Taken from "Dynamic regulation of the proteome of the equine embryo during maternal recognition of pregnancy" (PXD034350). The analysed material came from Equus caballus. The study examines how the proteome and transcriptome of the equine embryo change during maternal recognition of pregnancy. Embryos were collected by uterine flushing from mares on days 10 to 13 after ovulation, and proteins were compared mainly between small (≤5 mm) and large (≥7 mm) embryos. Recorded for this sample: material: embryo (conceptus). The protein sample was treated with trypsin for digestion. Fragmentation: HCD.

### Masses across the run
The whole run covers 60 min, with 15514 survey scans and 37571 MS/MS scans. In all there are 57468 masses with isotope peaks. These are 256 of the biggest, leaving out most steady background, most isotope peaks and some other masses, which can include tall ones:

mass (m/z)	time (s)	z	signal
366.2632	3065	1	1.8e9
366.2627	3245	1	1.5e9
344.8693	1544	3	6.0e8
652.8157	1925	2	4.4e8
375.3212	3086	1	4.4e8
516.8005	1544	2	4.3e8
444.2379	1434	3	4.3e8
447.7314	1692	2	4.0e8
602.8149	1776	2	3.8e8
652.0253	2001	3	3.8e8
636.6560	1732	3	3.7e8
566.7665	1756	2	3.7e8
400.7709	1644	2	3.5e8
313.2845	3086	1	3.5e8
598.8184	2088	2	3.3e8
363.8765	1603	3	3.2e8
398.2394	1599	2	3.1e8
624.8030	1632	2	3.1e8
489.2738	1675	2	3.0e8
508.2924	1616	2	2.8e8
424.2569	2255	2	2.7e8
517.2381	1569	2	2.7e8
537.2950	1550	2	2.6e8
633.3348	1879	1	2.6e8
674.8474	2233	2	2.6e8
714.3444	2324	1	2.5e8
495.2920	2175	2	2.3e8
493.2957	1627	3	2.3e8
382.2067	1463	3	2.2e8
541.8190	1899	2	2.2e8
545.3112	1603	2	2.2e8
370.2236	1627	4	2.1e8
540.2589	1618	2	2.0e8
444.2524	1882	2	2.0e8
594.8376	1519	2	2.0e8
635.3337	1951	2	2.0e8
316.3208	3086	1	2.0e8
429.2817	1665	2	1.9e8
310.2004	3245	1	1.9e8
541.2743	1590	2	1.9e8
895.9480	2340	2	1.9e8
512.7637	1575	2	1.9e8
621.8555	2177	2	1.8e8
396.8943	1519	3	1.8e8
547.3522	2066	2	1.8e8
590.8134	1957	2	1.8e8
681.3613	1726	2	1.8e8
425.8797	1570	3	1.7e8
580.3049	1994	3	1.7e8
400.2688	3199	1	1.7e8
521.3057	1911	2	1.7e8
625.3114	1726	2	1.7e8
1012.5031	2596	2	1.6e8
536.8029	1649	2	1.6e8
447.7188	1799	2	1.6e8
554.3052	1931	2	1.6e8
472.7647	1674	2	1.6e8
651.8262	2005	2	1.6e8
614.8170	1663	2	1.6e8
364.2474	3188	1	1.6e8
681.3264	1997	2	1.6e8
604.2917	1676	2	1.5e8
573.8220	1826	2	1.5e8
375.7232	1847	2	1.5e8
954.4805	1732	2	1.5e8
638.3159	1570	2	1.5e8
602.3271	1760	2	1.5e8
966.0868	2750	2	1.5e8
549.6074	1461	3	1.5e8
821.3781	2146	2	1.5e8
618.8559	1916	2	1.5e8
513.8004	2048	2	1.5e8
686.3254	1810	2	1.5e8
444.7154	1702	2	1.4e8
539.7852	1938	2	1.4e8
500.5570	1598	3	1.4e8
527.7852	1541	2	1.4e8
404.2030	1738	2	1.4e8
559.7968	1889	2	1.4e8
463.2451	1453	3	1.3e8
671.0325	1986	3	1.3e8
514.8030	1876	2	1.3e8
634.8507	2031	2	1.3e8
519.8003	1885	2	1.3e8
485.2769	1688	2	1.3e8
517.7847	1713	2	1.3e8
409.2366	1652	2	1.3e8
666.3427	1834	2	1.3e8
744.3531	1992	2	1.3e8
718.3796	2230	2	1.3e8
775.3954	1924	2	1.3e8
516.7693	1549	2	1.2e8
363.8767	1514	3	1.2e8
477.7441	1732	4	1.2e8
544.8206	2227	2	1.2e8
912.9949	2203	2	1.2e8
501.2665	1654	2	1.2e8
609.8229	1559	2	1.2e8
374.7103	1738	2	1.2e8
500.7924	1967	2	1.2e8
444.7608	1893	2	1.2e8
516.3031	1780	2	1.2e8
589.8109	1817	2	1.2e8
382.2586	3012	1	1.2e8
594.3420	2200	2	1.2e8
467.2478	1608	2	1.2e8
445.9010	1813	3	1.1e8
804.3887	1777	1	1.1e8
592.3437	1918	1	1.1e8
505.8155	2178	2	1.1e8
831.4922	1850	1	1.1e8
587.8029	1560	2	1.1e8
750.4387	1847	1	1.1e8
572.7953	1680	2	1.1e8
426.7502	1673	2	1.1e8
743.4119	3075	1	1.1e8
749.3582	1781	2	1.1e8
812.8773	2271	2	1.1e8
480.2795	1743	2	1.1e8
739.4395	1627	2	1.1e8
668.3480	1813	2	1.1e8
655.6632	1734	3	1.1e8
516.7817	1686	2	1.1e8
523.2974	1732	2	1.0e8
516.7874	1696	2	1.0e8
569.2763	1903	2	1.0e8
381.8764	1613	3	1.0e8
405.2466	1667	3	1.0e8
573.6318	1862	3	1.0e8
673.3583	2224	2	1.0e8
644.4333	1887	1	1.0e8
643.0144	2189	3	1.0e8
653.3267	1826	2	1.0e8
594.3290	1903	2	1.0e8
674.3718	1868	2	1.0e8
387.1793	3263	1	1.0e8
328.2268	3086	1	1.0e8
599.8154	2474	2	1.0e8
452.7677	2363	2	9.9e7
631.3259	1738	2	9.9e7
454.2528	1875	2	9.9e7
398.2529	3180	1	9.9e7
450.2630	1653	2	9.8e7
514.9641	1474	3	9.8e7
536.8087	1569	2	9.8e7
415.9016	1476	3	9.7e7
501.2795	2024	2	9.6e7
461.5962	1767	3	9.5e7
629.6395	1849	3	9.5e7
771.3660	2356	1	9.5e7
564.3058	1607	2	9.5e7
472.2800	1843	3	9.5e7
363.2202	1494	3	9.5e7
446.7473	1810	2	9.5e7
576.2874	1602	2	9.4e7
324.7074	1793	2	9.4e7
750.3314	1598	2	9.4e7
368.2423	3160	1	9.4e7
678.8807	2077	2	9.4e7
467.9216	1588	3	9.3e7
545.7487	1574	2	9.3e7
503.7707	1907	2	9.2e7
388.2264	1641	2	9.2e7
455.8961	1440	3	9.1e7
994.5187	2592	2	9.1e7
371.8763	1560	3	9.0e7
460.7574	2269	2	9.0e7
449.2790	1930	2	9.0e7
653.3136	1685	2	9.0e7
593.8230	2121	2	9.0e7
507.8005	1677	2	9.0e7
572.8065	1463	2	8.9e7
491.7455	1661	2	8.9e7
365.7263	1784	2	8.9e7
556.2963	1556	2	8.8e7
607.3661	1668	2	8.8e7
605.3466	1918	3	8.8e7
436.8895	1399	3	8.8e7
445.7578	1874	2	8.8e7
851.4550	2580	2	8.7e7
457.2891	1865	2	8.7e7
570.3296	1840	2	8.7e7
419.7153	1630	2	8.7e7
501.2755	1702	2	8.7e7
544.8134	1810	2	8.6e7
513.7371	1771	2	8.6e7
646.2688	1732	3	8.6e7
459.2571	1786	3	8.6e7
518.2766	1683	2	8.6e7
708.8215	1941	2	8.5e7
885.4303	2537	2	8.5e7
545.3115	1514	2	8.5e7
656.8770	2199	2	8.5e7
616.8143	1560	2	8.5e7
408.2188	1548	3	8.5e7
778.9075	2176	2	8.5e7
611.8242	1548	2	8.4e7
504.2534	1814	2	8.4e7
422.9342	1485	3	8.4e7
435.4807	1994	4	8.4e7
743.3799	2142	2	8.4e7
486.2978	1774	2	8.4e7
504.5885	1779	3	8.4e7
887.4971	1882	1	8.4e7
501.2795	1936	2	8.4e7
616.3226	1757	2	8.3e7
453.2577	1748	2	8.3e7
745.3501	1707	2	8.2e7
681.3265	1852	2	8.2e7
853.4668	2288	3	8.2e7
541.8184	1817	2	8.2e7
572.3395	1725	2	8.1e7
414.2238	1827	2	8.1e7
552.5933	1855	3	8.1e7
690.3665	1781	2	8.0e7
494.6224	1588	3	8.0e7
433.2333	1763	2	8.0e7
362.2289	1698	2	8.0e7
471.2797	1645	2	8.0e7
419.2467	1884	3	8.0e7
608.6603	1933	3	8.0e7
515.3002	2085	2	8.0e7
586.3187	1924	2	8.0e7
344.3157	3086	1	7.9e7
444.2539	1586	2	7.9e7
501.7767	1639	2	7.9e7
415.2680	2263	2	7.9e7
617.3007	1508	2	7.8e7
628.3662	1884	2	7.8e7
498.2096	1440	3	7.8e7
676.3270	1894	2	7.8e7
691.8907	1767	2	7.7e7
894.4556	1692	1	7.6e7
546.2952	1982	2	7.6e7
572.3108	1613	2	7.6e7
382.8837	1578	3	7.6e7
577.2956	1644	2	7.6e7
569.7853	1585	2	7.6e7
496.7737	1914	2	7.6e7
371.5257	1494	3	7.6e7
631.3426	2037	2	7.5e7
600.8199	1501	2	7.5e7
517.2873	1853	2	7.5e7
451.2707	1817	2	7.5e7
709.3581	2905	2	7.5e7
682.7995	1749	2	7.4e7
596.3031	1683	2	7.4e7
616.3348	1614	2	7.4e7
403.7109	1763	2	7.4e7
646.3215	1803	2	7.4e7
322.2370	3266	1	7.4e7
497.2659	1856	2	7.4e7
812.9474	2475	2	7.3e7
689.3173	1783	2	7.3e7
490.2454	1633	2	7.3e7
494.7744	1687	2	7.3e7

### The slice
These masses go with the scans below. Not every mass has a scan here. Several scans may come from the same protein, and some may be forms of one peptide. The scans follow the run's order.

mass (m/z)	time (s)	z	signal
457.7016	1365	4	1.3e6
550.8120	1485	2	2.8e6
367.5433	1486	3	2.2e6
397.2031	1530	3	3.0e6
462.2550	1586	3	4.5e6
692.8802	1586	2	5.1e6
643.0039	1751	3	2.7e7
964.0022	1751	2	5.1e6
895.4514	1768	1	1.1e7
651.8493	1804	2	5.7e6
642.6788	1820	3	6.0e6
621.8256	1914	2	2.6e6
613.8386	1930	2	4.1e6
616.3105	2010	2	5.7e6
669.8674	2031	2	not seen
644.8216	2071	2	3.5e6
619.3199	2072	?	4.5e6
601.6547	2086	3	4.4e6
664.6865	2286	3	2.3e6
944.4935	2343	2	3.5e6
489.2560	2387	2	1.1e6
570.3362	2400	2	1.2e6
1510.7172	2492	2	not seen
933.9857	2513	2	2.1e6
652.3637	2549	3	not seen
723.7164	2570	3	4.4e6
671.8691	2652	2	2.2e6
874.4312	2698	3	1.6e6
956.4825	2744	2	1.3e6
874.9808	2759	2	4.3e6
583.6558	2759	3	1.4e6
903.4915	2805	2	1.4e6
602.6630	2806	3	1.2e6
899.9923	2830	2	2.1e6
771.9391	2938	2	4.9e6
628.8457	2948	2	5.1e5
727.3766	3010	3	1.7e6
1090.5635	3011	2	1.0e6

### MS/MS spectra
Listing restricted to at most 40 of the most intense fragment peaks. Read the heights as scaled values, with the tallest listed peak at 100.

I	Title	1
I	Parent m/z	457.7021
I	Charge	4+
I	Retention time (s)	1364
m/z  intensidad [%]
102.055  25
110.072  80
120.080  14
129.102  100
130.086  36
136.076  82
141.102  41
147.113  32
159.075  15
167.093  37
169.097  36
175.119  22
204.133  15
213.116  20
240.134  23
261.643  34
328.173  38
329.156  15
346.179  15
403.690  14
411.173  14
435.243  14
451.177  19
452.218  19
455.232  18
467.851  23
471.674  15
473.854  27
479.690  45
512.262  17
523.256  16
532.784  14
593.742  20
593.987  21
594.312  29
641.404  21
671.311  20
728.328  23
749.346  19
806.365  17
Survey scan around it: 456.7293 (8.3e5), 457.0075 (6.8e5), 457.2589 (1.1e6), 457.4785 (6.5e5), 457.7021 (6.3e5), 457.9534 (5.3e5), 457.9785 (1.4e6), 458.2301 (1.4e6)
Best match: unknown

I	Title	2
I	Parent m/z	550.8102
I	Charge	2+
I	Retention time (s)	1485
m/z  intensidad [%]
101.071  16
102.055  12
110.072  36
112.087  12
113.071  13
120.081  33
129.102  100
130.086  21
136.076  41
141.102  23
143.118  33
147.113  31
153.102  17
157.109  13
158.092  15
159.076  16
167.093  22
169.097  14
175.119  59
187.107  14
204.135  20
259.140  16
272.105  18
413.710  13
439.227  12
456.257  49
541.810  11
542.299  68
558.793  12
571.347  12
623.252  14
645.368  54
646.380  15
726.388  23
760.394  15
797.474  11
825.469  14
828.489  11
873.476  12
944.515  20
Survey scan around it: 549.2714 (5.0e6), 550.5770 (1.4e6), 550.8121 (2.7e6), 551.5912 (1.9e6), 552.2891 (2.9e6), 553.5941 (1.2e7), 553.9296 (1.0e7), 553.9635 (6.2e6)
Best match: RALDAAAGVTR
Assignment confidence: firm, 99%
Lower-ranked matches: -
Protein: Receptor expression-enhancing protein 6 (A0A3Q2HUQ2)
Peak annotations:
- 112.087: imm. R-17
- 157.109: y1-18
- 158.092: y1-17
- 175.119: y1
- 259.140: y2-17
- 439.227: b4-17
- 456.257: b4
- 541.810: precursor-18(2+)
- 542.299: precursor-17(2+)
- 645.368: y7
- 726.388: b8
- 760.394: y8
- 873.476: y9
- 944.515: y10

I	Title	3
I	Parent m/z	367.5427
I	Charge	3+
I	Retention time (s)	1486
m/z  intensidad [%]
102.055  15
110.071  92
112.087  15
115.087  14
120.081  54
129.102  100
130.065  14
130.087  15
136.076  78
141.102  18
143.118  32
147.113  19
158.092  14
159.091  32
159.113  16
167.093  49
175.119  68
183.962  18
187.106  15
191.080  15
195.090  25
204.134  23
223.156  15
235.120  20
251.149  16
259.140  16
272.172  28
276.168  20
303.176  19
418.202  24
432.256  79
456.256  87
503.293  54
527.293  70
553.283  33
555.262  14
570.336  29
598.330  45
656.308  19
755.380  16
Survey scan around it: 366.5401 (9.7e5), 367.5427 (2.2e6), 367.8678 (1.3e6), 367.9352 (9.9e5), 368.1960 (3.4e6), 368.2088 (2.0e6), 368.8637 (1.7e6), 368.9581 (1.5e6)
Best match: RALDAAAGVTR
Assignment confidence: firm, 99%
Lower-ranked matches: -
Protein: Receptor expression-enhancing protein 6 (A0A3Q2HUQ2)
Peak annotations:
- 112.087: imm. R-17
- 158.092: y1-17
- 175.119: y1
- 259.140: y2-17
- 276.168: y2
- 432.256: y4
- 456.256: b4
- 503.293: y5
- 527.293: b5
- 570.336: a6
- 598.330: b6

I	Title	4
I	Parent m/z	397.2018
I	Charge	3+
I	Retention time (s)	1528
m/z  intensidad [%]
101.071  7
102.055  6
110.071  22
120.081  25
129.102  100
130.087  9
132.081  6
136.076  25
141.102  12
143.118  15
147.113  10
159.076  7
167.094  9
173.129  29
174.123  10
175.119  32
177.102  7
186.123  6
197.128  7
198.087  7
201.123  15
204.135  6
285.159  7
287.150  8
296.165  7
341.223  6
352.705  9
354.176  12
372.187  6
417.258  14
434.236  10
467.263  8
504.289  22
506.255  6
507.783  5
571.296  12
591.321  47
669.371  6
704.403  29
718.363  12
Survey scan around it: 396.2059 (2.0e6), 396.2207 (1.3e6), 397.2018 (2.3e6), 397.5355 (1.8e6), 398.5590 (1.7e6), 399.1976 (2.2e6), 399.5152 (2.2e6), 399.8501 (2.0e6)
Best match: FRPPE(+57.02)TTER
Assignment confidence: speculative, 30%
Lower-ranked matches: -
Protein: Importin 9 (IPO9, A0A9L0TRA1), if the peptide is right
Peak annotations:
- 102.055: imm. E
- 120.081: imm. F
- 175.119: y1
- 287.150: b2-17
- 506.255: y4

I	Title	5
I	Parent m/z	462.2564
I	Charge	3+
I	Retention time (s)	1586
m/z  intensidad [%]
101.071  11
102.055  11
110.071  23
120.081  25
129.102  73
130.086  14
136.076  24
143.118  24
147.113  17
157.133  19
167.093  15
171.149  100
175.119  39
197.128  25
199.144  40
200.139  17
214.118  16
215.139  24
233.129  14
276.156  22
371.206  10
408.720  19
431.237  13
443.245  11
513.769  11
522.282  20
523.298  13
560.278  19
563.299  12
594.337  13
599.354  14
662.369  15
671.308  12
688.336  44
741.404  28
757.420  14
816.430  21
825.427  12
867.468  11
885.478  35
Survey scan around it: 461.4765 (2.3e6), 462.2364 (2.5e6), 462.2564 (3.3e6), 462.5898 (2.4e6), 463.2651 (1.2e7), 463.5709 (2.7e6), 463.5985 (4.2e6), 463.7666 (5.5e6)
Best match: ELVNLKQEQQR
Assignment confidence: firm, 99%
Lower-ranked matches: -
Protein: Cytoskeleton associated protein 4 (CKAP4, F6VUR4)
Peak annotations:
- 101.071: imm. Q
- 102.055: a1
- 175.119: y1
- 215.139: a2
- 408.720: y6(2+)
- 431.237: y3
- 513.769: y8-17(2+)
- 522.282: y8(2+)
- 560.278: y4
- 563.299: y9-17(2+)
- 671.308: y5-17
- 688.336: y5
- 816.430: y6

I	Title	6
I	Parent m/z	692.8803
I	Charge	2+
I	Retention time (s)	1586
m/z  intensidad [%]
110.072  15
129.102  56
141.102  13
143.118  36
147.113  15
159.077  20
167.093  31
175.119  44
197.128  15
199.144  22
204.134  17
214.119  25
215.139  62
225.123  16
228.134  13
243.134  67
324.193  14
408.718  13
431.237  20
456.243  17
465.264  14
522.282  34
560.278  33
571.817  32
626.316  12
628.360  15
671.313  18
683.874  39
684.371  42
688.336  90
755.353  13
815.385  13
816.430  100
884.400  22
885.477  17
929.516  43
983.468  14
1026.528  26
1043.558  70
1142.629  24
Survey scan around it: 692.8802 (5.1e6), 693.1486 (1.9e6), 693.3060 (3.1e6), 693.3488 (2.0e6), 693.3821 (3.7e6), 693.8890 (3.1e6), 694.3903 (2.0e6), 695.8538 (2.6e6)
Same neutral mass as scan 5, in a different charge state and at about the same time. Shared peaks include that scan's y1, y3, y4, y5, y6, y6(2+) and y8(2+).
Best match: ELVNLKQEQQR
Assignment confidence: firm, 99%
Lower-ranked matches: -
Protein: Cytoskeleton associated protein 4 (CKAP4, F6VUR4)
Peak annotations:
- 175.119: y1
- 214.119: VN internal
- 215.139: a2
- 225.123: b2-18
- 228.134: NL internal
- 243.134: b2
- 324.193: b3-18
- 408.718: y6(2+)
- 431.237: y3
- 456.243: b4
- 465.264: y7(2+)
- 522.282: y8(2+)
- 560.278: y4
- 571.817: y9(2+)
- 628.360: y10(2+)
- 671.313: y5-17
- 683.874: precursor-18(2+)
- 684.371: precursor-17(2+)
- 688.336: y5
- 816.430: y6
- 929.516: y7
- 1026.528: y8-17
- 1043.558: y8
- 1142.629: y9

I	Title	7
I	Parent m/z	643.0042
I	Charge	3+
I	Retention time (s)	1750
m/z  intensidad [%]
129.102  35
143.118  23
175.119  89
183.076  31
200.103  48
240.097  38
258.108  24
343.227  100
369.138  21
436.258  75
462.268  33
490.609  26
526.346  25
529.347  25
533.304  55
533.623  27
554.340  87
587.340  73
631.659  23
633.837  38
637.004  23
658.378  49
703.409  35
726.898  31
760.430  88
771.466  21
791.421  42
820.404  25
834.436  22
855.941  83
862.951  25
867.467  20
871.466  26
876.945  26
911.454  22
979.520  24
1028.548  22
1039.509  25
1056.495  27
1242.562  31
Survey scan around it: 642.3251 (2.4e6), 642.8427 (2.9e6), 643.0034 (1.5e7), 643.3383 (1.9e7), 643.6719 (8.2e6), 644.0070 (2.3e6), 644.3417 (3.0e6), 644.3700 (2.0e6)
Best match: VRGLGAPSEGDQGGLASTVR
Assignment confidence: good, 90%
Lower-ranked matches: -
Protein: Cytoskeleton associated protein 4 (CKAP4, F6VUR4)
Peak annotations:
- 175.119: y1
- 462.268: y4
- 526.346: a6
- 533.304: y5
- 554.340: b6
- 637.004: precursor-18(3+)
- 703.409: y7
- 760.430: y8
- 867.467: b9
- 871.466: y9-17
- 876.945: b19(2+)
- 1039.509: b11

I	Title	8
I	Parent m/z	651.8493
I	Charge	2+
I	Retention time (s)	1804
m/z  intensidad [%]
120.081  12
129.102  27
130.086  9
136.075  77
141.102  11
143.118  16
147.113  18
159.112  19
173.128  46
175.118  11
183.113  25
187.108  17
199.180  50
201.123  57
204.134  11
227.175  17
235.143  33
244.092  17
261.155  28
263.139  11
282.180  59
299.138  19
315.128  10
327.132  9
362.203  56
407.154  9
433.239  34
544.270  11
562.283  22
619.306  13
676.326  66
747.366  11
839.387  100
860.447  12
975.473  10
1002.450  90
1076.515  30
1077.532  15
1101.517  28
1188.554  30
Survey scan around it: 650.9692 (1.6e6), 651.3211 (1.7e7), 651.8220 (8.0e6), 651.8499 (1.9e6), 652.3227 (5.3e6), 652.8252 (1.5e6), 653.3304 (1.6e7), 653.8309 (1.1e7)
Best match: LITDLQDQTQK
Assignment confidence: good, 90%
Lower-ranked matches: -
Protein: Kinesin-like protein (KIF5B, A0A9L0RR41)
Peak annotations:
- 129.102: y1-18
- 130.086: y1-17
- 147.113: y1
- 199.180: a2
- 227.175: b2
- 619.306: y5
- 747.366: y6
- 860.447: y7
- 975.473: y8
- 1076.515: y9
Looks chimeric with: ISVYYNEATGGK/2 at m/z 651.32, with b2 201.123, y2 204.134, y3 261.155, y4 362.203, y5 433.239, y6 562.283, y7 676.326, y8 839.387, y9 1002.450, y10 1101.517, y11 1188.554

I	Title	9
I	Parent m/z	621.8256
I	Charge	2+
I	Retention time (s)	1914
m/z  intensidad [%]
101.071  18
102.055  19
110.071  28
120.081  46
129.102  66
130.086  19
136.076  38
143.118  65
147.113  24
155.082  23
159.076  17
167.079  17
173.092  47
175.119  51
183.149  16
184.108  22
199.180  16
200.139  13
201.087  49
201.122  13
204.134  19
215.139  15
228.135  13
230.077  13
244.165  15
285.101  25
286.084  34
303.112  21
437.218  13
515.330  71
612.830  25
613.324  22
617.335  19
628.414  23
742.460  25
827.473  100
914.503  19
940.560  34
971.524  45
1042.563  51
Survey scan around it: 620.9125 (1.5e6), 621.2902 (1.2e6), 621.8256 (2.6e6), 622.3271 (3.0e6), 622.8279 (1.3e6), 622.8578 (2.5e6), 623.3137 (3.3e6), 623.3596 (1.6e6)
Best match: AEAGD(+57.02)NLGALVR
Assignment confidence: good, 90%
Lower-ranked matches: -
Protein: Elongation factor Tu (TUFM, F7E244)
Peak annotations:
- 102.055: imm. E
- 173.092: a2
- 175.119: y1
- 201.087: b2
- 515.330: y5
- 628.414: y6
- 742.460: y7
- 914.503: y8
- 971.524: y9
- 1042.563: y10

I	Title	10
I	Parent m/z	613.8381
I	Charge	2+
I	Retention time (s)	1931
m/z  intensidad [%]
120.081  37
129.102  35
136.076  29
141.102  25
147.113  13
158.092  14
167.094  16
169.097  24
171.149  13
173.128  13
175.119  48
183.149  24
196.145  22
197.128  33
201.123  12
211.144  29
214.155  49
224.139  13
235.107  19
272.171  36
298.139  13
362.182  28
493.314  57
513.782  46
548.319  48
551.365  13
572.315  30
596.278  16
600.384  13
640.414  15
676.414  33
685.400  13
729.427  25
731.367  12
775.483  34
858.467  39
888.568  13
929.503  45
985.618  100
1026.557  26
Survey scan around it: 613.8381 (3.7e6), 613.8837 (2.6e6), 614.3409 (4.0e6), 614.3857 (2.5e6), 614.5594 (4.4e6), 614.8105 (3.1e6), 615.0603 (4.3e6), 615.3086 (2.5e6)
Best match: LSPAEEQLALR
Assignment confidence: firm, 99%
Lower-ranked matches: -
Protein: Urocanate hydratase (UROC1, A0A9L0R887)
Peak annotations:
- 158.092: y1-17
- 173.128: a2
- 175.119: y1
- 201.123: b2
- 298.139: PAE internal
- 513.782: y9(2+)
- 600.384: y5
- 729.427: y6
- 858.467: y7
- 929.503: y8
- 1026.557: y9
Looks chimeric with: QLPLVKPYLR/2 at m/z 613.88, with y4 548.319, y5 676.414, y6 775.483, y7 888.568, y8 985.618

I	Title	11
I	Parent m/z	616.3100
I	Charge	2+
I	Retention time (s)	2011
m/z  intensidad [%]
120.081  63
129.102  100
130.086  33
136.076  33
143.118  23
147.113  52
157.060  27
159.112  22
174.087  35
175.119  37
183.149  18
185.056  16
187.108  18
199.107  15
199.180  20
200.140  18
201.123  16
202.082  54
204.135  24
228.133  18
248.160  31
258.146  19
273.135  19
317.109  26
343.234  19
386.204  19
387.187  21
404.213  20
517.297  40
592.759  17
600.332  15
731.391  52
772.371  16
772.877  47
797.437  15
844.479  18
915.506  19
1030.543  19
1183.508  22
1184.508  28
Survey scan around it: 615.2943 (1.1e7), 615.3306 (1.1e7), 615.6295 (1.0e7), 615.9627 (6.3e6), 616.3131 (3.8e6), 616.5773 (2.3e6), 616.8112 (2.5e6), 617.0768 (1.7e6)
Best match: NSDALDVLQEK
Assignment confidence: firm, 99%
Lower-ranked matches: -
Protein: Cytoskeleton associated protein 4 (CKAP4, F6VUR4)
Peak annotations:
- 129.102: y1-18
- 130.086: y1-17
- 147.113: y1
- 174.087: a2
- 185.056: b2-17
- 202.082: b2
- 258.146: y2-18
- 317.109: b3
- 386.204: y3-18
- 387.187: y3-17
- 404.213: y3
- 517.297: y4
- 731.391: y6
- 844.479: y7
- 915.506: y8
- 1030.543: y9

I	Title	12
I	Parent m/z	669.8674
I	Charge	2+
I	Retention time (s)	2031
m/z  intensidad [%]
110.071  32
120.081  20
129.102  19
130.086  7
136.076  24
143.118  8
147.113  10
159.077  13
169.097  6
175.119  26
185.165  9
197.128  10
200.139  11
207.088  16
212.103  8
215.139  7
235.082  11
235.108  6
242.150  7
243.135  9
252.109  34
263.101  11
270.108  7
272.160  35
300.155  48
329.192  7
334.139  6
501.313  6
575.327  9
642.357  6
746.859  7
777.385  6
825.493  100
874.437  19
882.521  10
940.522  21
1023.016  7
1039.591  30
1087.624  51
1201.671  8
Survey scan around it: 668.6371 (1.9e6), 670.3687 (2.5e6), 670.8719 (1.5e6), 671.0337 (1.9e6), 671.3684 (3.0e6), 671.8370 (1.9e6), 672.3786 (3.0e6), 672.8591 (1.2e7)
Best match: HNPSANILFLGR
Assignment confidence: good, 90%
Lower-ranked matches: -
Protein: Leukocyte elastase inhibitor (SERPINB1, P05619)
Peak annotations:
- 110.071: imm. H
- 120.081: imm. F
- 175.119: y1
- 235.082: b2-17
- 252.109: b2
- 1087.624: y10
- 1201.671: y11

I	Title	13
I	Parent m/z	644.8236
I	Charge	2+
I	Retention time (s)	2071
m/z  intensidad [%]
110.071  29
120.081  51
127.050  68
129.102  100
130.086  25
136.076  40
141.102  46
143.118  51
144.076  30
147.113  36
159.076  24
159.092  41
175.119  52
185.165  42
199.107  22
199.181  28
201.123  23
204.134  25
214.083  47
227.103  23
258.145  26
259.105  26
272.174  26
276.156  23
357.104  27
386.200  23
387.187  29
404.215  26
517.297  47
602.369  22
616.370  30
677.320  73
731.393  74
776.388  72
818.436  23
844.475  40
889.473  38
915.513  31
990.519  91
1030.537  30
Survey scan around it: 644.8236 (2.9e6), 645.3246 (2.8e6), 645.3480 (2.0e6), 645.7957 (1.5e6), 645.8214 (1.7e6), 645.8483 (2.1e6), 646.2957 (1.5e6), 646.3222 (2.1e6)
Against scan 11, the neutral mass is about 57.03 Da heavier. Shared peaks include scan 11's y1, y3, y4, y6, y7, y8 and y9. Moved by the same mass: scan 11's b2 to 259.105.
Best match: (+57.02)-NSDALDVLQEK
Assignment confidence: tentative, 60%
Lower-ranked matches: -
Protein: Cytoskeleton associated protein 4 (CKAP4, F6VUR4), if the peptide is right
Peak annotations:
- 129.102: y1-18
- 130.086: y1-17
- 144.076: a1
- 147.113: y1
- 258.145: y2-18
- 259.105: b2
- 276.156: y2
- 357.104: b3-17
- 386.200: y3-18
- 387.187: y3-17
- 404.215: y3
- 517.297: y4
- 616.370: y5
- 731.393: y6
- 844.475: y7
- 915.513: y8
- 1030.537: y9

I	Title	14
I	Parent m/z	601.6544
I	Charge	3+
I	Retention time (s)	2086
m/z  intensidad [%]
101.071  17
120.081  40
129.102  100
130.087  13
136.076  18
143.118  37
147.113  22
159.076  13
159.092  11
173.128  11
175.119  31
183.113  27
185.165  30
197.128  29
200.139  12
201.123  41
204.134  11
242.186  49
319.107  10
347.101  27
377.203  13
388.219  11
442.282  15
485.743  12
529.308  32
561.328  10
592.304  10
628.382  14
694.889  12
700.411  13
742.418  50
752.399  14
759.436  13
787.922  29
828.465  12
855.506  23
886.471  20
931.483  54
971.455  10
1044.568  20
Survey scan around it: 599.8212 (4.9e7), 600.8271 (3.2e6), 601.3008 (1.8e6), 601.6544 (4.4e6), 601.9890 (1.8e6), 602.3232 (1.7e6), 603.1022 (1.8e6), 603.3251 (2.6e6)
Best match: EVADSERLTLQALTEK
Assignment confidence: good, 90%
Lower-ranked matches: -
Protein: Cytoskeleton associated protein 4 (CKAP4, F6VUR4)
Peak annotations:
- 101.071: imm. Q
- 129.102: y1-18
- 130.087: y1-17
- 147.113: y1
- 201.123: a2
- 377.203: y3
- 561.328: y5
- 694.889: y12(2+)
- 752.399: y13(2+)
- 787.922: y14(2+)

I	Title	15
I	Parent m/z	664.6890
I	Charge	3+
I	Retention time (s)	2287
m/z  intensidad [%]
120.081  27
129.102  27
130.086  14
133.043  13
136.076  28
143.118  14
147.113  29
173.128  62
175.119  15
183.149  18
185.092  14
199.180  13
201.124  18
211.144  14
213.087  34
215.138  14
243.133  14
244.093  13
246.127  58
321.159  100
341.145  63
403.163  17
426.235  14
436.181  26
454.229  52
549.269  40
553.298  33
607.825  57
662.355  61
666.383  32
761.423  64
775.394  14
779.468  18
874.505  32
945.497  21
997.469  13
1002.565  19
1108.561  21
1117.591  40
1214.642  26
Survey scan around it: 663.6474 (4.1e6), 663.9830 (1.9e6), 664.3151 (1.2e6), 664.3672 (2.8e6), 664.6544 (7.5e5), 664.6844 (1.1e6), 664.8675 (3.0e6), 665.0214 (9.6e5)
Best match: SLGEAQLALYGDVEELKR with an M+1 precursor
Assignment confidence: tentative, 60%
Lower-ranked matches: -
Protein: Cytoskeleton associated protein 4 (CKAP4, F6VUR4), if the peptide is right
Peak annotations:
- 136.076: imm. Y
- 173.128: a2
- 175.119: y1
- 201.124: b2
- 945.497: y8
- 1108.561: y9

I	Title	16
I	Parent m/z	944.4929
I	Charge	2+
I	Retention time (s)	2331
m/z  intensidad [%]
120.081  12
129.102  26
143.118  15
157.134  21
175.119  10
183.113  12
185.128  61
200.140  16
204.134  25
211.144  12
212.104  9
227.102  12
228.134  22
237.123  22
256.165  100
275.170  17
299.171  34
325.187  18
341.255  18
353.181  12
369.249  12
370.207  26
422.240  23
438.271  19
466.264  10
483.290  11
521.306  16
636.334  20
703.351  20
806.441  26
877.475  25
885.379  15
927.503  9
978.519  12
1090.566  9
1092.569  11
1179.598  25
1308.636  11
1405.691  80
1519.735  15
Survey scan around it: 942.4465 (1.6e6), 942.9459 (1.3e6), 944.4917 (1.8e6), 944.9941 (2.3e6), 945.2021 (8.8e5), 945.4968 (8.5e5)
Best match: no reliable match

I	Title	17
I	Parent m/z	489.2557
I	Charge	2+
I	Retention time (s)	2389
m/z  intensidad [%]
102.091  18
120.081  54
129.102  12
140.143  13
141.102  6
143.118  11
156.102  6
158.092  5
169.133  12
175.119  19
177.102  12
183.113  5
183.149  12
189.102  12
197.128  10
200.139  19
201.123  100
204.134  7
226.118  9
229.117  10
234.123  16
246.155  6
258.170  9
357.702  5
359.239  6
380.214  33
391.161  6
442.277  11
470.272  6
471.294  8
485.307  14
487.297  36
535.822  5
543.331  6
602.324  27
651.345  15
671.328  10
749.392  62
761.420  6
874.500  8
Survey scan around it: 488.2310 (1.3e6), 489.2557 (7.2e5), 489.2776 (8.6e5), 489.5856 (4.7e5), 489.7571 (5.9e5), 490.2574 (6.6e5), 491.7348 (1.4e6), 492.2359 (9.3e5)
Best match: DIFDQLAR
Assignment confidence: firm, 99%
Lower-ranked matches: -
Protein: DNA replication licensing factor MCM3 (MCM3, F6VAG4)
Peak annotations:
- 120.081: imm. F
- 158.092: y1-17
- 175.119: y1
- 201.123: a2
- 229.117: b2
- 246.155: y2
- 359.239: y3
- 391.161: FDQ internal
- 470.272: y4-17
- 487.297: y4
- 602.324: y5
- 749.392: y6

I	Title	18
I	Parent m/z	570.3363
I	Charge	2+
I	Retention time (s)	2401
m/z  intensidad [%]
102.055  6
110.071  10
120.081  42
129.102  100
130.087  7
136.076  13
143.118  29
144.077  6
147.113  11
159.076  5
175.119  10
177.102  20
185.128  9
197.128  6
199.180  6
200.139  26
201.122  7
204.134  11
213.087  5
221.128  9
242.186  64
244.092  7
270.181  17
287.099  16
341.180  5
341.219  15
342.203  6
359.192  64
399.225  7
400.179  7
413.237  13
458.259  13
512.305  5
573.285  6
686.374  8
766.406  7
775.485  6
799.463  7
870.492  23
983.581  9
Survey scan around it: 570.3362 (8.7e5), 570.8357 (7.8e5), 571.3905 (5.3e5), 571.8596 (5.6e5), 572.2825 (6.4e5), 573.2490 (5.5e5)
Best match: (+57.02)-VLALLDVPDK
Assignment confidence: good, 85%
Lower-ranked matches: -
Protein: Golgi-resident adenosine 3',5'-bisphosphate 3'-phosphatase (BPNT2, A0A3Q2LNT2)
Peak annotations:
- 129.102: a1
- 130.087: y1-17
- 147.113: y1
- 185.128: LA internal
- 197.128: VP internal
- 213.087: PD internal
- 242.186: a2
- 270.181: b2
- 341.180: y3-18
- 341.219: b3
- 342.203: LLD internal
- 359.192: y3
- 413.237: ALLD internal
- 458.259: y4
- 573.285: y5
- 686.374: y6
- 799.463: y7
- 870.492: y8
- 983.581: y9

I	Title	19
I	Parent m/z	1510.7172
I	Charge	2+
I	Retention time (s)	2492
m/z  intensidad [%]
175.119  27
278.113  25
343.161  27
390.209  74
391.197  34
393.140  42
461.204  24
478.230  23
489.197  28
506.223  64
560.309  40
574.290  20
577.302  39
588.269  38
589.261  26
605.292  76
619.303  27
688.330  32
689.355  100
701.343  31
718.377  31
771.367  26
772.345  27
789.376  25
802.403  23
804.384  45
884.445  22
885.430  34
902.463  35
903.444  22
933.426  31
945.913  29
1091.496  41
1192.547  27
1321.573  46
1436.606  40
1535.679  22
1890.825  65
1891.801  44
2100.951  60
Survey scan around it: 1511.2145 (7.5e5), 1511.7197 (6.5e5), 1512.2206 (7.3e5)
Best match: VLDNYLTTPLPEEVDETSAEDEGISQR
Assignment confidence: firm, 99%
Lower-ranked matches: -
Protein: Chloride intracellular channel protein 1 (CLIC1, F6ZHQ5)
Peak annotations:
- 175.119: y1
- 278.113: NY internal
- 343.161: LDN internal
- 390.209: y3
- 391.197: NYL internal
- 393.140: DNY internal
- 506.223: LDNY internal
- 577.302: a5
- 588.269: b5-17
- 605.292: b5
- 689.355: y6
- 718.377: b6
- 802.403: b7-17
- 804.384: y7
- 902.463: b8-18
- 903.444: b8-17
- 933.426: y8
- 945.913: y17(2+)
- 1091.496: y10
- 1192.547: y11
- 1436.606: y13
- 1535.679: y14
- 1890.825: y17
- 2100.951: y19

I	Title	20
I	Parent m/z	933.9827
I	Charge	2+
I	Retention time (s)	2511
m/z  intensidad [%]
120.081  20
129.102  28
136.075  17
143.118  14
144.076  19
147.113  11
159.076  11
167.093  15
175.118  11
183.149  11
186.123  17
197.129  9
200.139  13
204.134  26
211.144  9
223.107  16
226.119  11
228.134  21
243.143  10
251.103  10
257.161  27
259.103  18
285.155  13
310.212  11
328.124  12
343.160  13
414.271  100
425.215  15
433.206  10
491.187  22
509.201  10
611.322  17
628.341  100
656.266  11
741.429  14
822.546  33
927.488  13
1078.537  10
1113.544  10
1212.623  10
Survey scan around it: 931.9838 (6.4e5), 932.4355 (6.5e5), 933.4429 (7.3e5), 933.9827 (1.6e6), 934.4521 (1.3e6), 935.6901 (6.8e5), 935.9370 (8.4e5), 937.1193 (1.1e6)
Best match: VQDESEDEIPVLVPLGK
Assignment confidence: good, 90%
Lower-ranked matches: -
Protein: Ribosomal L1 domain-containing protein 1 (RSL1D1, F6QLY4)
Peak annotations:
- 129.102: y1-18
- 147.113: y1
- 186.123: y2-18
- 200.139: a2
- 204.134: y2
- 228.134: b2
- 310.212: IPV internal
- 343.160: b3
- 414.271: y4
- 822.546: y8

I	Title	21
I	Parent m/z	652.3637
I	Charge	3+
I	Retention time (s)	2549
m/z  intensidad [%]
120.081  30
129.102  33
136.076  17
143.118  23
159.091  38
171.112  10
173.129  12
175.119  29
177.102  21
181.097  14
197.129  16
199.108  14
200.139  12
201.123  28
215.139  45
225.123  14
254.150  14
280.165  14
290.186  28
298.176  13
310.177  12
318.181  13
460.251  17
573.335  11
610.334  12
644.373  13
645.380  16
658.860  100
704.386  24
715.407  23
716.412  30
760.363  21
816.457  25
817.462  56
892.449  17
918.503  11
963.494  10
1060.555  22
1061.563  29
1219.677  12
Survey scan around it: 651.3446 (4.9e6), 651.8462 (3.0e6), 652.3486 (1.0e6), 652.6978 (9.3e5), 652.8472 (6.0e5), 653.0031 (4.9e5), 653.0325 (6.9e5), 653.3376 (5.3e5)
Best match: DLPTVLPPGFTIGAIC(+57.02)KR
Assignment confidence: good, 90%
Lower-ranked matches: -
Protein: hydroxymethylbilane synthase (HMBS, A0A3Q2H2I1)
Peak annotations:
- 120.081: imm. F
- 175.119: y1
- 201.123: a2
- 298.176: a3
- 610.334: y11(2+)
- 658.860: y12(2+)
- 704.386: y6
- 715.407: y13(2+)
- 817.462: y7
- 918.503: y8
- 1219.677: y11
Looks chimeric with: ELGWTAALGLDR/2 at m/z 651.34, with y4 460.251, y5 573.335, y6 644.373, y8 816.457

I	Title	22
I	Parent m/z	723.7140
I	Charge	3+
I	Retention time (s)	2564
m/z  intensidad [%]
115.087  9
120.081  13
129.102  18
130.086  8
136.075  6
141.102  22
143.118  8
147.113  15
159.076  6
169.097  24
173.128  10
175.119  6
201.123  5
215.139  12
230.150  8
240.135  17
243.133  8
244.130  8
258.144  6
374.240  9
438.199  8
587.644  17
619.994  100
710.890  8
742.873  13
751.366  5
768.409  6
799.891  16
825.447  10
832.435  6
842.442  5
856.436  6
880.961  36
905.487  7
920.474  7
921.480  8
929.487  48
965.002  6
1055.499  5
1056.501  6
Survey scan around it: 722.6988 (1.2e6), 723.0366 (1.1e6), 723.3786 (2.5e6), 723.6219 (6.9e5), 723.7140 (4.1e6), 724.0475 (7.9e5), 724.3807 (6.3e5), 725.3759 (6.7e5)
Best match: AAPAPPQDFLDRLSSLDNLK with an M+1 precursor
Assignment confidence: good, 90%
Lower-ranked matches: -
Protein: Cytoskeleton associated protein 4 (CKAP4, F6VUR4)
Peak annotations:
- 115.087: a2
- 120.081: imm. F
- 129.102: y1-18
- 130.086: y1-17
- 147.113: y1
- 240.135: b3
- 374.240: y3
- 438.199: PPQD internal
- 710.890: y12(2+)
- 768.409: y13(2+)
- 832.435: y14(2+)
- 880.961: y15(2+)
- 920.474: y16-18(2+)
- 929.487: y16(2+)
- 965.002: y17(2+)

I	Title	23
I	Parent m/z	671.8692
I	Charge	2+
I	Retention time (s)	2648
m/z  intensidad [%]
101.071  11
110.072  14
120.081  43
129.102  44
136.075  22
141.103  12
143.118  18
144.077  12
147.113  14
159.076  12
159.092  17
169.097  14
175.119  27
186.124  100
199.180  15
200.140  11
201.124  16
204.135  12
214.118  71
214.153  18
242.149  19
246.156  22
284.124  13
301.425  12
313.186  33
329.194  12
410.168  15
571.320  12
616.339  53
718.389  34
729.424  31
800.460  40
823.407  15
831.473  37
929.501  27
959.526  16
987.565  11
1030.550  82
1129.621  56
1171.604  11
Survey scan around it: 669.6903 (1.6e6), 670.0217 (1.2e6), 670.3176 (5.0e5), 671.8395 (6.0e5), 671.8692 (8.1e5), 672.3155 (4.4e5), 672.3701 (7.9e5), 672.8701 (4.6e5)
Best match: NVVTEALGALEAR
Assignment confidence: firm, 99%
Lower-ranked matches: -
Protein: Receptor expression-enhancing protein 6 (A0A3Q2HUQ2)
Peak annotations:
- 175.119: y1
- 186.124: a2
- 201.124: VT internal
- 214.118: b2
- 242.149: ALG internal
- 246.156: y2
- 313.186: b3
- 616.339: y6
- 729.424: y7
- 800.460: y8
- 929.501: y9
- 1030.550: y10
- 1129.621: y11

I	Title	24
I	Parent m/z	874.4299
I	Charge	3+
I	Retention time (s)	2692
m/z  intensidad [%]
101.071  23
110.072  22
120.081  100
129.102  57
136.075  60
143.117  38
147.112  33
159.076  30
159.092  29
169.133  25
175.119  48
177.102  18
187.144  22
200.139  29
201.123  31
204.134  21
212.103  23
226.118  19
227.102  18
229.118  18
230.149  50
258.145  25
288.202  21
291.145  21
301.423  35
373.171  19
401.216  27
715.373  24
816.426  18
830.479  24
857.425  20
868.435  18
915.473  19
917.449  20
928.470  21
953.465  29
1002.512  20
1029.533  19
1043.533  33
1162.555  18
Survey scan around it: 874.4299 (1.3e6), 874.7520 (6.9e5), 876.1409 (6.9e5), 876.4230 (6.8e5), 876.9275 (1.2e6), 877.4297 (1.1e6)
Best match: QMTSDSAEKAIPPPEPEPAGAGQKGK
Assignment confidence: tentative, 45%
Lower-ranked matches: -
Peak annotations:
- 101.071: a1
- 129.102: y1-18
- 147.112: y1
- 204.134: y2
- 868.435: precursor-18(3+)
- 953.465: b18(2+)
- 1162.555: b11

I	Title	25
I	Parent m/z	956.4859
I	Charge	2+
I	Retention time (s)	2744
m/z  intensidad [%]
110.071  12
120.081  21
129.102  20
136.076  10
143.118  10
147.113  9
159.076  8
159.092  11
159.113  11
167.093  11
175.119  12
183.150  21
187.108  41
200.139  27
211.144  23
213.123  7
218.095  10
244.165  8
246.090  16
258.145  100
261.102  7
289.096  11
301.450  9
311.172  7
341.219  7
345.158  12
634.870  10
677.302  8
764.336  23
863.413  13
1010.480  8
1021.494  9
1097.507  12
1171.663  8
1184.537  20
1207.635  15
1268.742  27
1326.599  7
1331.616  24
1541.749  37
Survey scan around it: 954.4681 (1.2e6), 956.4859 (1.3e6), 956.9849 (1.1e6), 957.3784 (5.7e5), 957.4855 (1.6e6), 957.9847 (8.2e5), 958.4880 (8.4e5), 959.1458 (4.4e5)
Best match: SVALPIFSSFVSSQDEAK
Assignment confidence: firm, 99%
Lower-ranked matches: -
Protein: Ribosomal L1 domain-containing protein 1 (RSL1D1, F6QLY4)
Peak annotations:
- 120.081: imm. F
- 129.102: y1-18
- 147.113: y1
- 159.113: a2
- 183.150: LP-28 internal
- 187.108: b2
- 200.139: y2-18
- 211.144: LP internal
- 258.145: b3
- 677.302: y6
- 764.336: y7
- 863.413: y8
- 1010.480: y9
- 1097.507: y10
- 1184.537: y11
- 1331.616: y12
- 1541.749: y14

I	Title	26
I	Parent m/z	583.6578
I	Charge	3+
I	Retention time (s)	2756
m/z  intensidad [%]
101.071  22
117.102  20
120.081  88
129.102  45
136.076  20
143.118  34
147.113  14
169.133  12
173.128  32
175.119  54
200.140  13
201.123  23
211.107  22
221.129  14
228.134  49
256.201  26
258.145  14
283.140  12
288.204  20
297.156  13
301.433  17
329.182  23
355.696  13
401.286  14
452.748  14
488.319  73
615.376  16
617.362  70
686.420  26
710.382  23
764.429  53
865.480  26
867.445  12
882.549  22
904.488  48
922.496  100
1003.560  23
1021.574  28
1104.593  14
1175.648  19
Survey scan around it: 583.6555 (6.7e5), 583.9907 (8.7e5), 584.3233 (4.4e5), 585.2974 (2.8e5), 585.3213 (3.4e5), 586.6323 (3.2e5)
Best match: VQSLQATVGTFESILR
Assignment confidence: firm, 99%
Lower-ranked matches: -
Protein: Cytoskeleton associated protein 4 (CKAP4, F6VUR4)
Peak annotations:
- 101.071: imm. Q
- 120.081: imm. F
- 173.128: SL-28 internal
- 175.119: y1
- 200.140: a2
- 201.123: SL internal
- 211.107: b2-17
- 228.134: b2
- 258.145: TVG internal
- 288.204: y2
- 297.156: b3-18
- 329.182: QSL internal
- 401.286: y3
- 452.748: y8-18(2+)
- 488.319: y4
- 617.362: y5
- 710.382: b7-18
- 764.429: y6
- 865.480: y7
- 904.488: y8-18
- 922.496: y8
- 1003.560: y9-18
- 1021.574: y9
- 1104.593: y10-18
- 1175.648: y11-18

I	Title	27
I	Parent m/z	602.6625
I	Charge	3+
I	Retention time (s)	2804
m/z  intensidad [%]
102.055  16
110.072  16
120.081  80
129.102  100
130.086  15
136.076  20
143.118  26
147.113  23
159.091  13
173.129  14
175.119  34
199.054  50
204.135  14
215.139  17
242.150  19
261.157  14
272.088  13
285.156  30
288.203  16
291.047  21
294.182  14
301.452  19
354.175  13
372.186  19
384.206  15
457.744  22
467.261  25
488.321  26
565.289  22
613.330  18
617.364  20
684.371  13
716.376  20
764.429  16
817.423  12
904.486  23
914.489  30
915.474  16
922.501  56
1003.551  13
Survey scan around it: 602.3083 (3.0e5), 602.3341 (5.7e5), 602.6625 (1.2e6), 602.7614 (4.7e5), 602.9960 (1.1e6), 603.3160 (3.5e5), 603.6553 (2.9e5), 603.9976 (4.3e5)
Relative to scan 26, this peptide measures about 57.01 Da heavier. Shared peaks include that scan's y1, y2, y4, y5, y6 and y8. Shifted by that mass: that scan's b2 to 285.156.
Best match: (+57.02)-VQSLQATVGTFESILR
Assignment confidence: fair, 75%
Lower-ranked matches: -
Protein: Cytoskeleton associated protein 4 (CKAP4, F6VUR4), if the peptide is right
Peak annotations:
- 102.055: imm. E
- 120.081: imm. F
- 129.102: a1
- 175.119: y1
- 242.150: LQ internal
- 285.156: b2
- 288.203: y2
- 354.175: b3-18
- 372.186: b3
- 467.261: b4-18
- 488.321: y4
- 613.330: b5
- 617.364: y5
- 684.371: b6
- 764.429: y6
- 904.486: y8-18
- 922.501: y8
- 1003.551: y9-18

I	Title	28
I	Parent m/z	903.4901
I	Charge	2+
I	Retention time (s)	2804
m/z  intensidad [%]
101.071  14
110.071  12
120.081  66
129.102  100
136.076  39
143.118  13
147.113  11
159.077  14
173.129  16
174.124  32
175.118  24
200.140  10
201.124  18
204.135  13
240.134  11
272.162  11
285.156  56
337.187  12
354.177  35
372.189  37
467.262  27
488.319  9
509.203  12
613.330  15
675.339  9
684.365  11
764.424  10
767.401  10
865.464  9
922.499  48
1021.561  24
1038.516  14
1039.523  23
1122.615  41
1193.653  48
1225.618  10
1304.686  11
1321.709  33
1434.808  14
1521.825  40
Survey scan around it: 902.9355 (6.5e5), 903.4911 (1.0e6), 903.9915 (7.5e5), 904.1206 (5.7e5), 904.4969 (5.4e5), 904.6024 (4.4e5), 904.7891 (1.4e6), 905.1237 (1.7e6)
Against scan 26, the neutral mass is about 57.01 Da heavier. Recurring here: that scan's y1, y4, y6, y8 and y9. Shifted by that mass: scan 26's b2 to 285.156.
Best match: (+57.02)-VQSLQATVGTFESILR
Assignment confidence: fair, 70%
Lower-ranked matches: -
Protein: Cytoskeleton associated protein 4 (CKAP4, F6VUR4), if the peptide is right
Peak annotations:
- 101.071: imm. Q
- 120.081: imm. F
- 129.102: a1
- 159.077: GT internal
- 173.129: SL-28 internal
- 175.118: y1
- 201.124: SL internal
- 272.162: ATV internal
- 285.156: b2
- 354.177: b3-18
- 372.189: b3
- 467.262: b4-18
- 488.319: y4
- 613.330: b5
- 684.365: b6
- 764.424: y6
- 767.401: b7-18
- 922.499: y8
- 1021.561: y9
- 1122.615: y10
- 1193.653: y11
- 1304.686: y12-17
- 1321.709: y12
- 1434.808: y13
- 1521.825: y14

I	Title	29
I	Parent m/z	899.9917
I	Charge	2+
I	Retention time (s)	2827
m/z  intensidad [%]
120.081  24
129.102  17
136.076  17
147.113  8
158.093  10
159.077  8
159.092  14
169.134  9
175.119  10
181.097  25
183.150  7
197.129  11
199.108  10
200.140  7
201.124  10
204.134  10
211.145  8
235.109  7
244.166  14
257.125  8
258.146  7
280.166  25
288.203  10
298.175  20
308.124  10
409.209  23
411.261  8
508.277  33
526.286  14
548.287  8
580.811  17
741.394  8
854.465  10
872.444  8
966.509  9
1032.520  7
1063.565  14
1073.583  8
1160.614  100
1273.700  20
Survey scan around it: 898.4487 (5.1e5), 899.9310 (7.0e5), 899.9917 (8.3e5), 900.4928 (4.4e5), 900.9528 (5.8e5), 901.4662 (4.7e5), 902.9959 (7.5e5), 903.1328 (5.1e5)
Against scan 21, the neutral mass is about 156.10 Da lighter. Shifted by that mass, divided by the ion's charge: that scan's y6 to 548.287 (y5 here), y11 to 1063.565 (y10 here), y12(2+) to 580.811 (y11(2+) here).
Best match: DLPTVLPPGFTIGAIC(+57.02)K
Assignment confidence: good, 90%
Lower-ranked matches: -
Protein: hydroxymethylbilane synthase (HMBS, A0A3Q2H2I1)
Peak annotations:
- 120.081: imm. F
- 129.102: y1-18
- 147.113: y1
- 181.097: PT-18 internal
- 183.150: LP-28 internal
- 199.108: PT internal
- 201.124: a2
- 211.145: LP internal
- 298.175: a3
- 409.209: b4-18
- 411.261: LPTV internal
- 508.277: b5-18
- 526.286: b5
- 548.287: y5
- 580.811: y11(2+)
- 966.509: y9
- 1063.565: y10
- 1160.614: y11
- 1273.700: y12

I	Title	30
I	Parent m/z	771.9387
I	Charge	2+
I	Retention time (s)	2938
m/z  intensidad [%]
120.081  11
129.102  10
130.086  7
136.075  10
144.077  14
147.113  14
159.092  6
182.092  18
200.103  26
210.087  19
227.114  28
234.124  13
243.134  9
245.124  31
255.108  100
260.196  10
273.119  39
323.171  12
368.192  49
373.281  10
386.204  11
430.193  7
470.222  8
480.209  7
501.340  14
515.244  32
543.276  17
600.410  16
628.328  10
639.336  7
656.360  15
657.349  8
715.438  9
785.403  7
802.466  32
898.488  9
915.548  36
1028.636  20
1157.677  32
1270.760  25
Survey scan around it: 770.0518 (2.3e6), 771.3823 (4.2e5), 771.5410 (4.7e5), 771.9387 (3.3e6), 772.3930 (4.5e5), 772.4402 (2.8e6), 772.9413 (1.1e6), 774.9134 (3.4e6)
Best match: KEEQIIQVWNKK
Assignment confidence: tentative, 45%
Lower-ranked matches: KEQEIIQVWNKK (speculative, 5%)
The peaks leave doubt about the order of one residue pair.
Protein: Proline rich coiled-coil 2C (PRRC2C, A0A3Q2LI33), if the peptide is right
Peak annotations for the leading candidate:
- 129.102: y1-18
- 130.086: y1-17
- 147.113: y1
- 159.092: imm. W
- 515.244: b4
- 628.328: b5
- 802.466: y6
- 915.548: y7
- 1028.636: y8

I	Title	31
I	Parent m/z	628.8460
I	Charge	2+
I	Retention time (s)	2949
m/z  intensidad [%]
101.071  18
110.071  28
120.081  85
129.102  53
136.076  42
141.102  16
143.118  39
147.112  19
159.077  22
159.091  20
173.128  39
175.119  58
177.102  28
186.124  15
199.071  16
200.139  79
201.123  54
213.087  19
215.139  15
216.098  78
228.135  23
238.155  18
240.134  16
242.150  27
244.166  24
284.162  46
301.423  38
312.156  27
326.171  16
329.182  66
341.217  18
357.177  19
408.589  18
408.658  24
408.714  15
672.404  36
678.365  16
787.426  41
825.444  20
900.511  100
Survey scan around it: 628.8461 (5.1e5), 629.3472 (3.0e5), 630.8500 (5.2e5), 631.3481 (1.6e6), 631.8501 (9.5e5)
Best match: no reliable match

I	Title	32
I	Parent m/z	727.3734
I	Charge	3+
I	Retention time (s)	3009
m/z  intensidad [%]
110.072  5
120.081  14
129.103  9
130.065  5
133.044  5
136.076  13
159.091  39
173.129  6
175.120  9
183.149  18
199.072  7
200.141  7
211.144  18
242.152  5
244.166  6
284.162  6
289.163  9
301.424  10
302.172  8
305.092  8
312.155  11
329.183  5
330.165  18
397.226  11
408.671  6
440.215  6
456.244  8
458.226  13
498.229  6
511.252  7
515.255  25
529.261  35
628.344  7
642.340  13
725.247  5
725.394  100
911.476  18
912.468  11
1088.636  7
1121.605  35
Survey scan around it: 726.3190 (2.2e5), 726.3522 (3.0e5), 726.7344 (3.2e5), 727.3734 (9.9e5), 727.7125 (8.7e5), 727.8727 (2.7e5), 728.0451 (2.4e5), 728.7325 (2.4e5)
Best match: (+42.01)-SSLQALC(+57.02)SGLPLWPLPENR
Assignment confidence: firm, 99%
Lower-ranked matches: -
Protein: Urocanate hydratase (UROC1, A0A9L0R887)
Peak annotations:
- 133.044: imm. C(cam)
- 159.091: imm. W
- 175.120: y1
- 183.149: LP-28 internal
- 199.072: b2-18
- 211.144: LP internal
- 242.152: LQ internal
- 289.163: y2
- 302.172: a3
- 305.092: C(+57.02)SG internal
- 312.155: b3-18
- 329.183: SLQ internal
- 330.165: b3
- 397.226: PLW internal
- 440.215: b4-18
- 456.244: y7(2+)
- 458.226: b4
- 498.229: y4-17
- 511.252: b5-18
- 515.255: y4
- 529.261: b5
- 628.344: y5
- 642.340: b6
- 725.394: y6
- 911.476: y7
- 1121.605: y9

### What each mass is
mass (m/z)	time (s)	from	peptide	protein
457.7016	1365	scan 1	no label	-
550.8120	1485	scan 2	RALDAAAGVTR	Receptor expression-enhancing protein 6 (A0A3Q2HUQ2)
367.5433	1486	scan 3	RALDAAAGVTR	Receptor expression-enhancing protein 6 (A0A3Q2HUQ2)
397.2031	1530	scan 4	FRPPE(+57.02)TTER (only a guess)	IPO9, if the peptide is right
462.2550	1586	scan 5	ELVNLKQEQQR	CKAP4
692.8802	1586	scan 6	ELVNLKQEQQR	CKAP4
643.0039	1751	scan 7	VRGLGAPSEGDQGGLASTVR	CKAP4
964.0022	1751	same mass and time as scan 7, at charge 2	VRGLGAPSEGDQGGLASTVR	CKAP4
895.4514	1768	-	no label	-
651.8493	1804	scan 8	LITDLQDQTQK	KIF5B
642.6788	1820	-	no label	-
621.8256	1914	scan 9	AEAGD(+57.02)NLGALVR	TUFM
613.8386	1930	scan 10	LSPAEEQLALR	UROC1
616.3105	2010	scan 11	NSDALDVLQEK	CKAP4
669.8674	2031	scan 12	HNPSANILFLGR	SERPINB1
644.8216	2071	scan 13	(+57.02)-NSDALDVLQEK (uncertain)	CKAP4, if the peptide is right
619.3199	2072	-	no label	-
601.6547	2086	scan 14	EVADSERLTLQALTEK	CKAP4
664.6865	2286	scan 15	SLGEAQLALYGDVEELKR with an M+1 precursor (uncertain)	CKAP4, if the peptide is right
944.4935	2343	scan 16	no label	-
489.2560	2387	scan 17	DIFDQLAR	MCM3
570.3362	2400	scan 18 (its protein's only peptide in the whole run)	(+57.02)-VLALLDVPDK	BPNT2 (rests on one peptide)
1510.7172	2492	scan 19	VLDNYLTTPLPEEVDETSAEDEGISQR	CLIC1
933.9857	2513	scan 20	VQDESEDEIPVLVPLGK	RSL1D1
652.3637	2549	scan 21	DLPTVLPPGFTIGAIC(+57.02)KR	HMBS
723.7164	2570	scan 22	AAPAPPQDFLDRLSSLDNLK with an M+1 precursor	CKAP4
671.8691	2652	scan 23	NVVTEALGALEAR	Receptor expression-enhancing protein 6 (A0A3Q2HUQ2)
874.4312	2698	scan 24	QMTSDSAEKAIPPPEPEPAGAGQKGK (only a guess)	-
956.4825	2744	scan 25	SVALPIFSSFVSSQDEAK	RSL1D1
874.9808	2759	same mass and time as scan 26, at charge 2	VQSLQATVGTFESILR	CKAP4
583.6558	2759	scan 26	VQSLQATVGTFESILR	CKAP4
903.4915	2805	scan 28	(+57.02)-VQSLQATVGTFESILR (uncertain)	CKAP4, if the peptide is right
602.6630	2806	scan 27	(+57.02)-VQSLQATVGTFESILR (uncertain)	CKAP4, if the peptide is right
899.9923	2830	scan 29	DLPTVLPPGFTIGAIC(+57.02)K	HMBS
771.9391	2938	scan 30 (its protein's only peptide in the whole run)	KEEQIIQVWNKK (only a guess)	PRRC2C, if the peptide is right (rests on one peptide)
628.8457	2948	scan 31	no label	-
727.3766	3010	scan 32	(+42.01)-SSLQALC(+57.02)SGLPLWPLPENR	UROC1
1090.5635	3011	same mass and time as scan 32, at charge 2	(+42.01)-SSLQALC(+57.02)SGLPLWPLPENR	UROC1

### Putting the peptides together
- Scans 2, 3 and 23: 2 peptides of Receptor expression-enhancing protein 6 (A0A3Q2HUQ2). These scans cover residues 16-28 and 161-171 of its 571 residues.
- Scans 5, 6, 7, 11, 14, 22 and 26: 6 peptides of Cytoskeleton associated protein 4 (CKAP4, F6VUR4). These scans cover residues 145-160, 310-320, 323-338, 378-388, 438-457 and 505-524 of its 586 residues. Scans 13, 15, 27 and 28 may belong here too.
- Scans 10 and 32: 2 peptides of Urocanate hydratase (UROC1, A0A9L0R887). These scans cover residues 2-20 and 36-46 of its 676 residues.
- Scans 20 and 25: 2 peptides of Ribosomal L1 domain-containing protein 1 (RSL1D1, F6QLY4). These scans cover residues 256-273 and 359-375 of its 494 residues.
- Scans 21 and 29: 2 peptides of hydroxymethylbilane synthase (HMBS, A0A3Q2H2I1). These scans cover residues 99-116 of its 343 residues.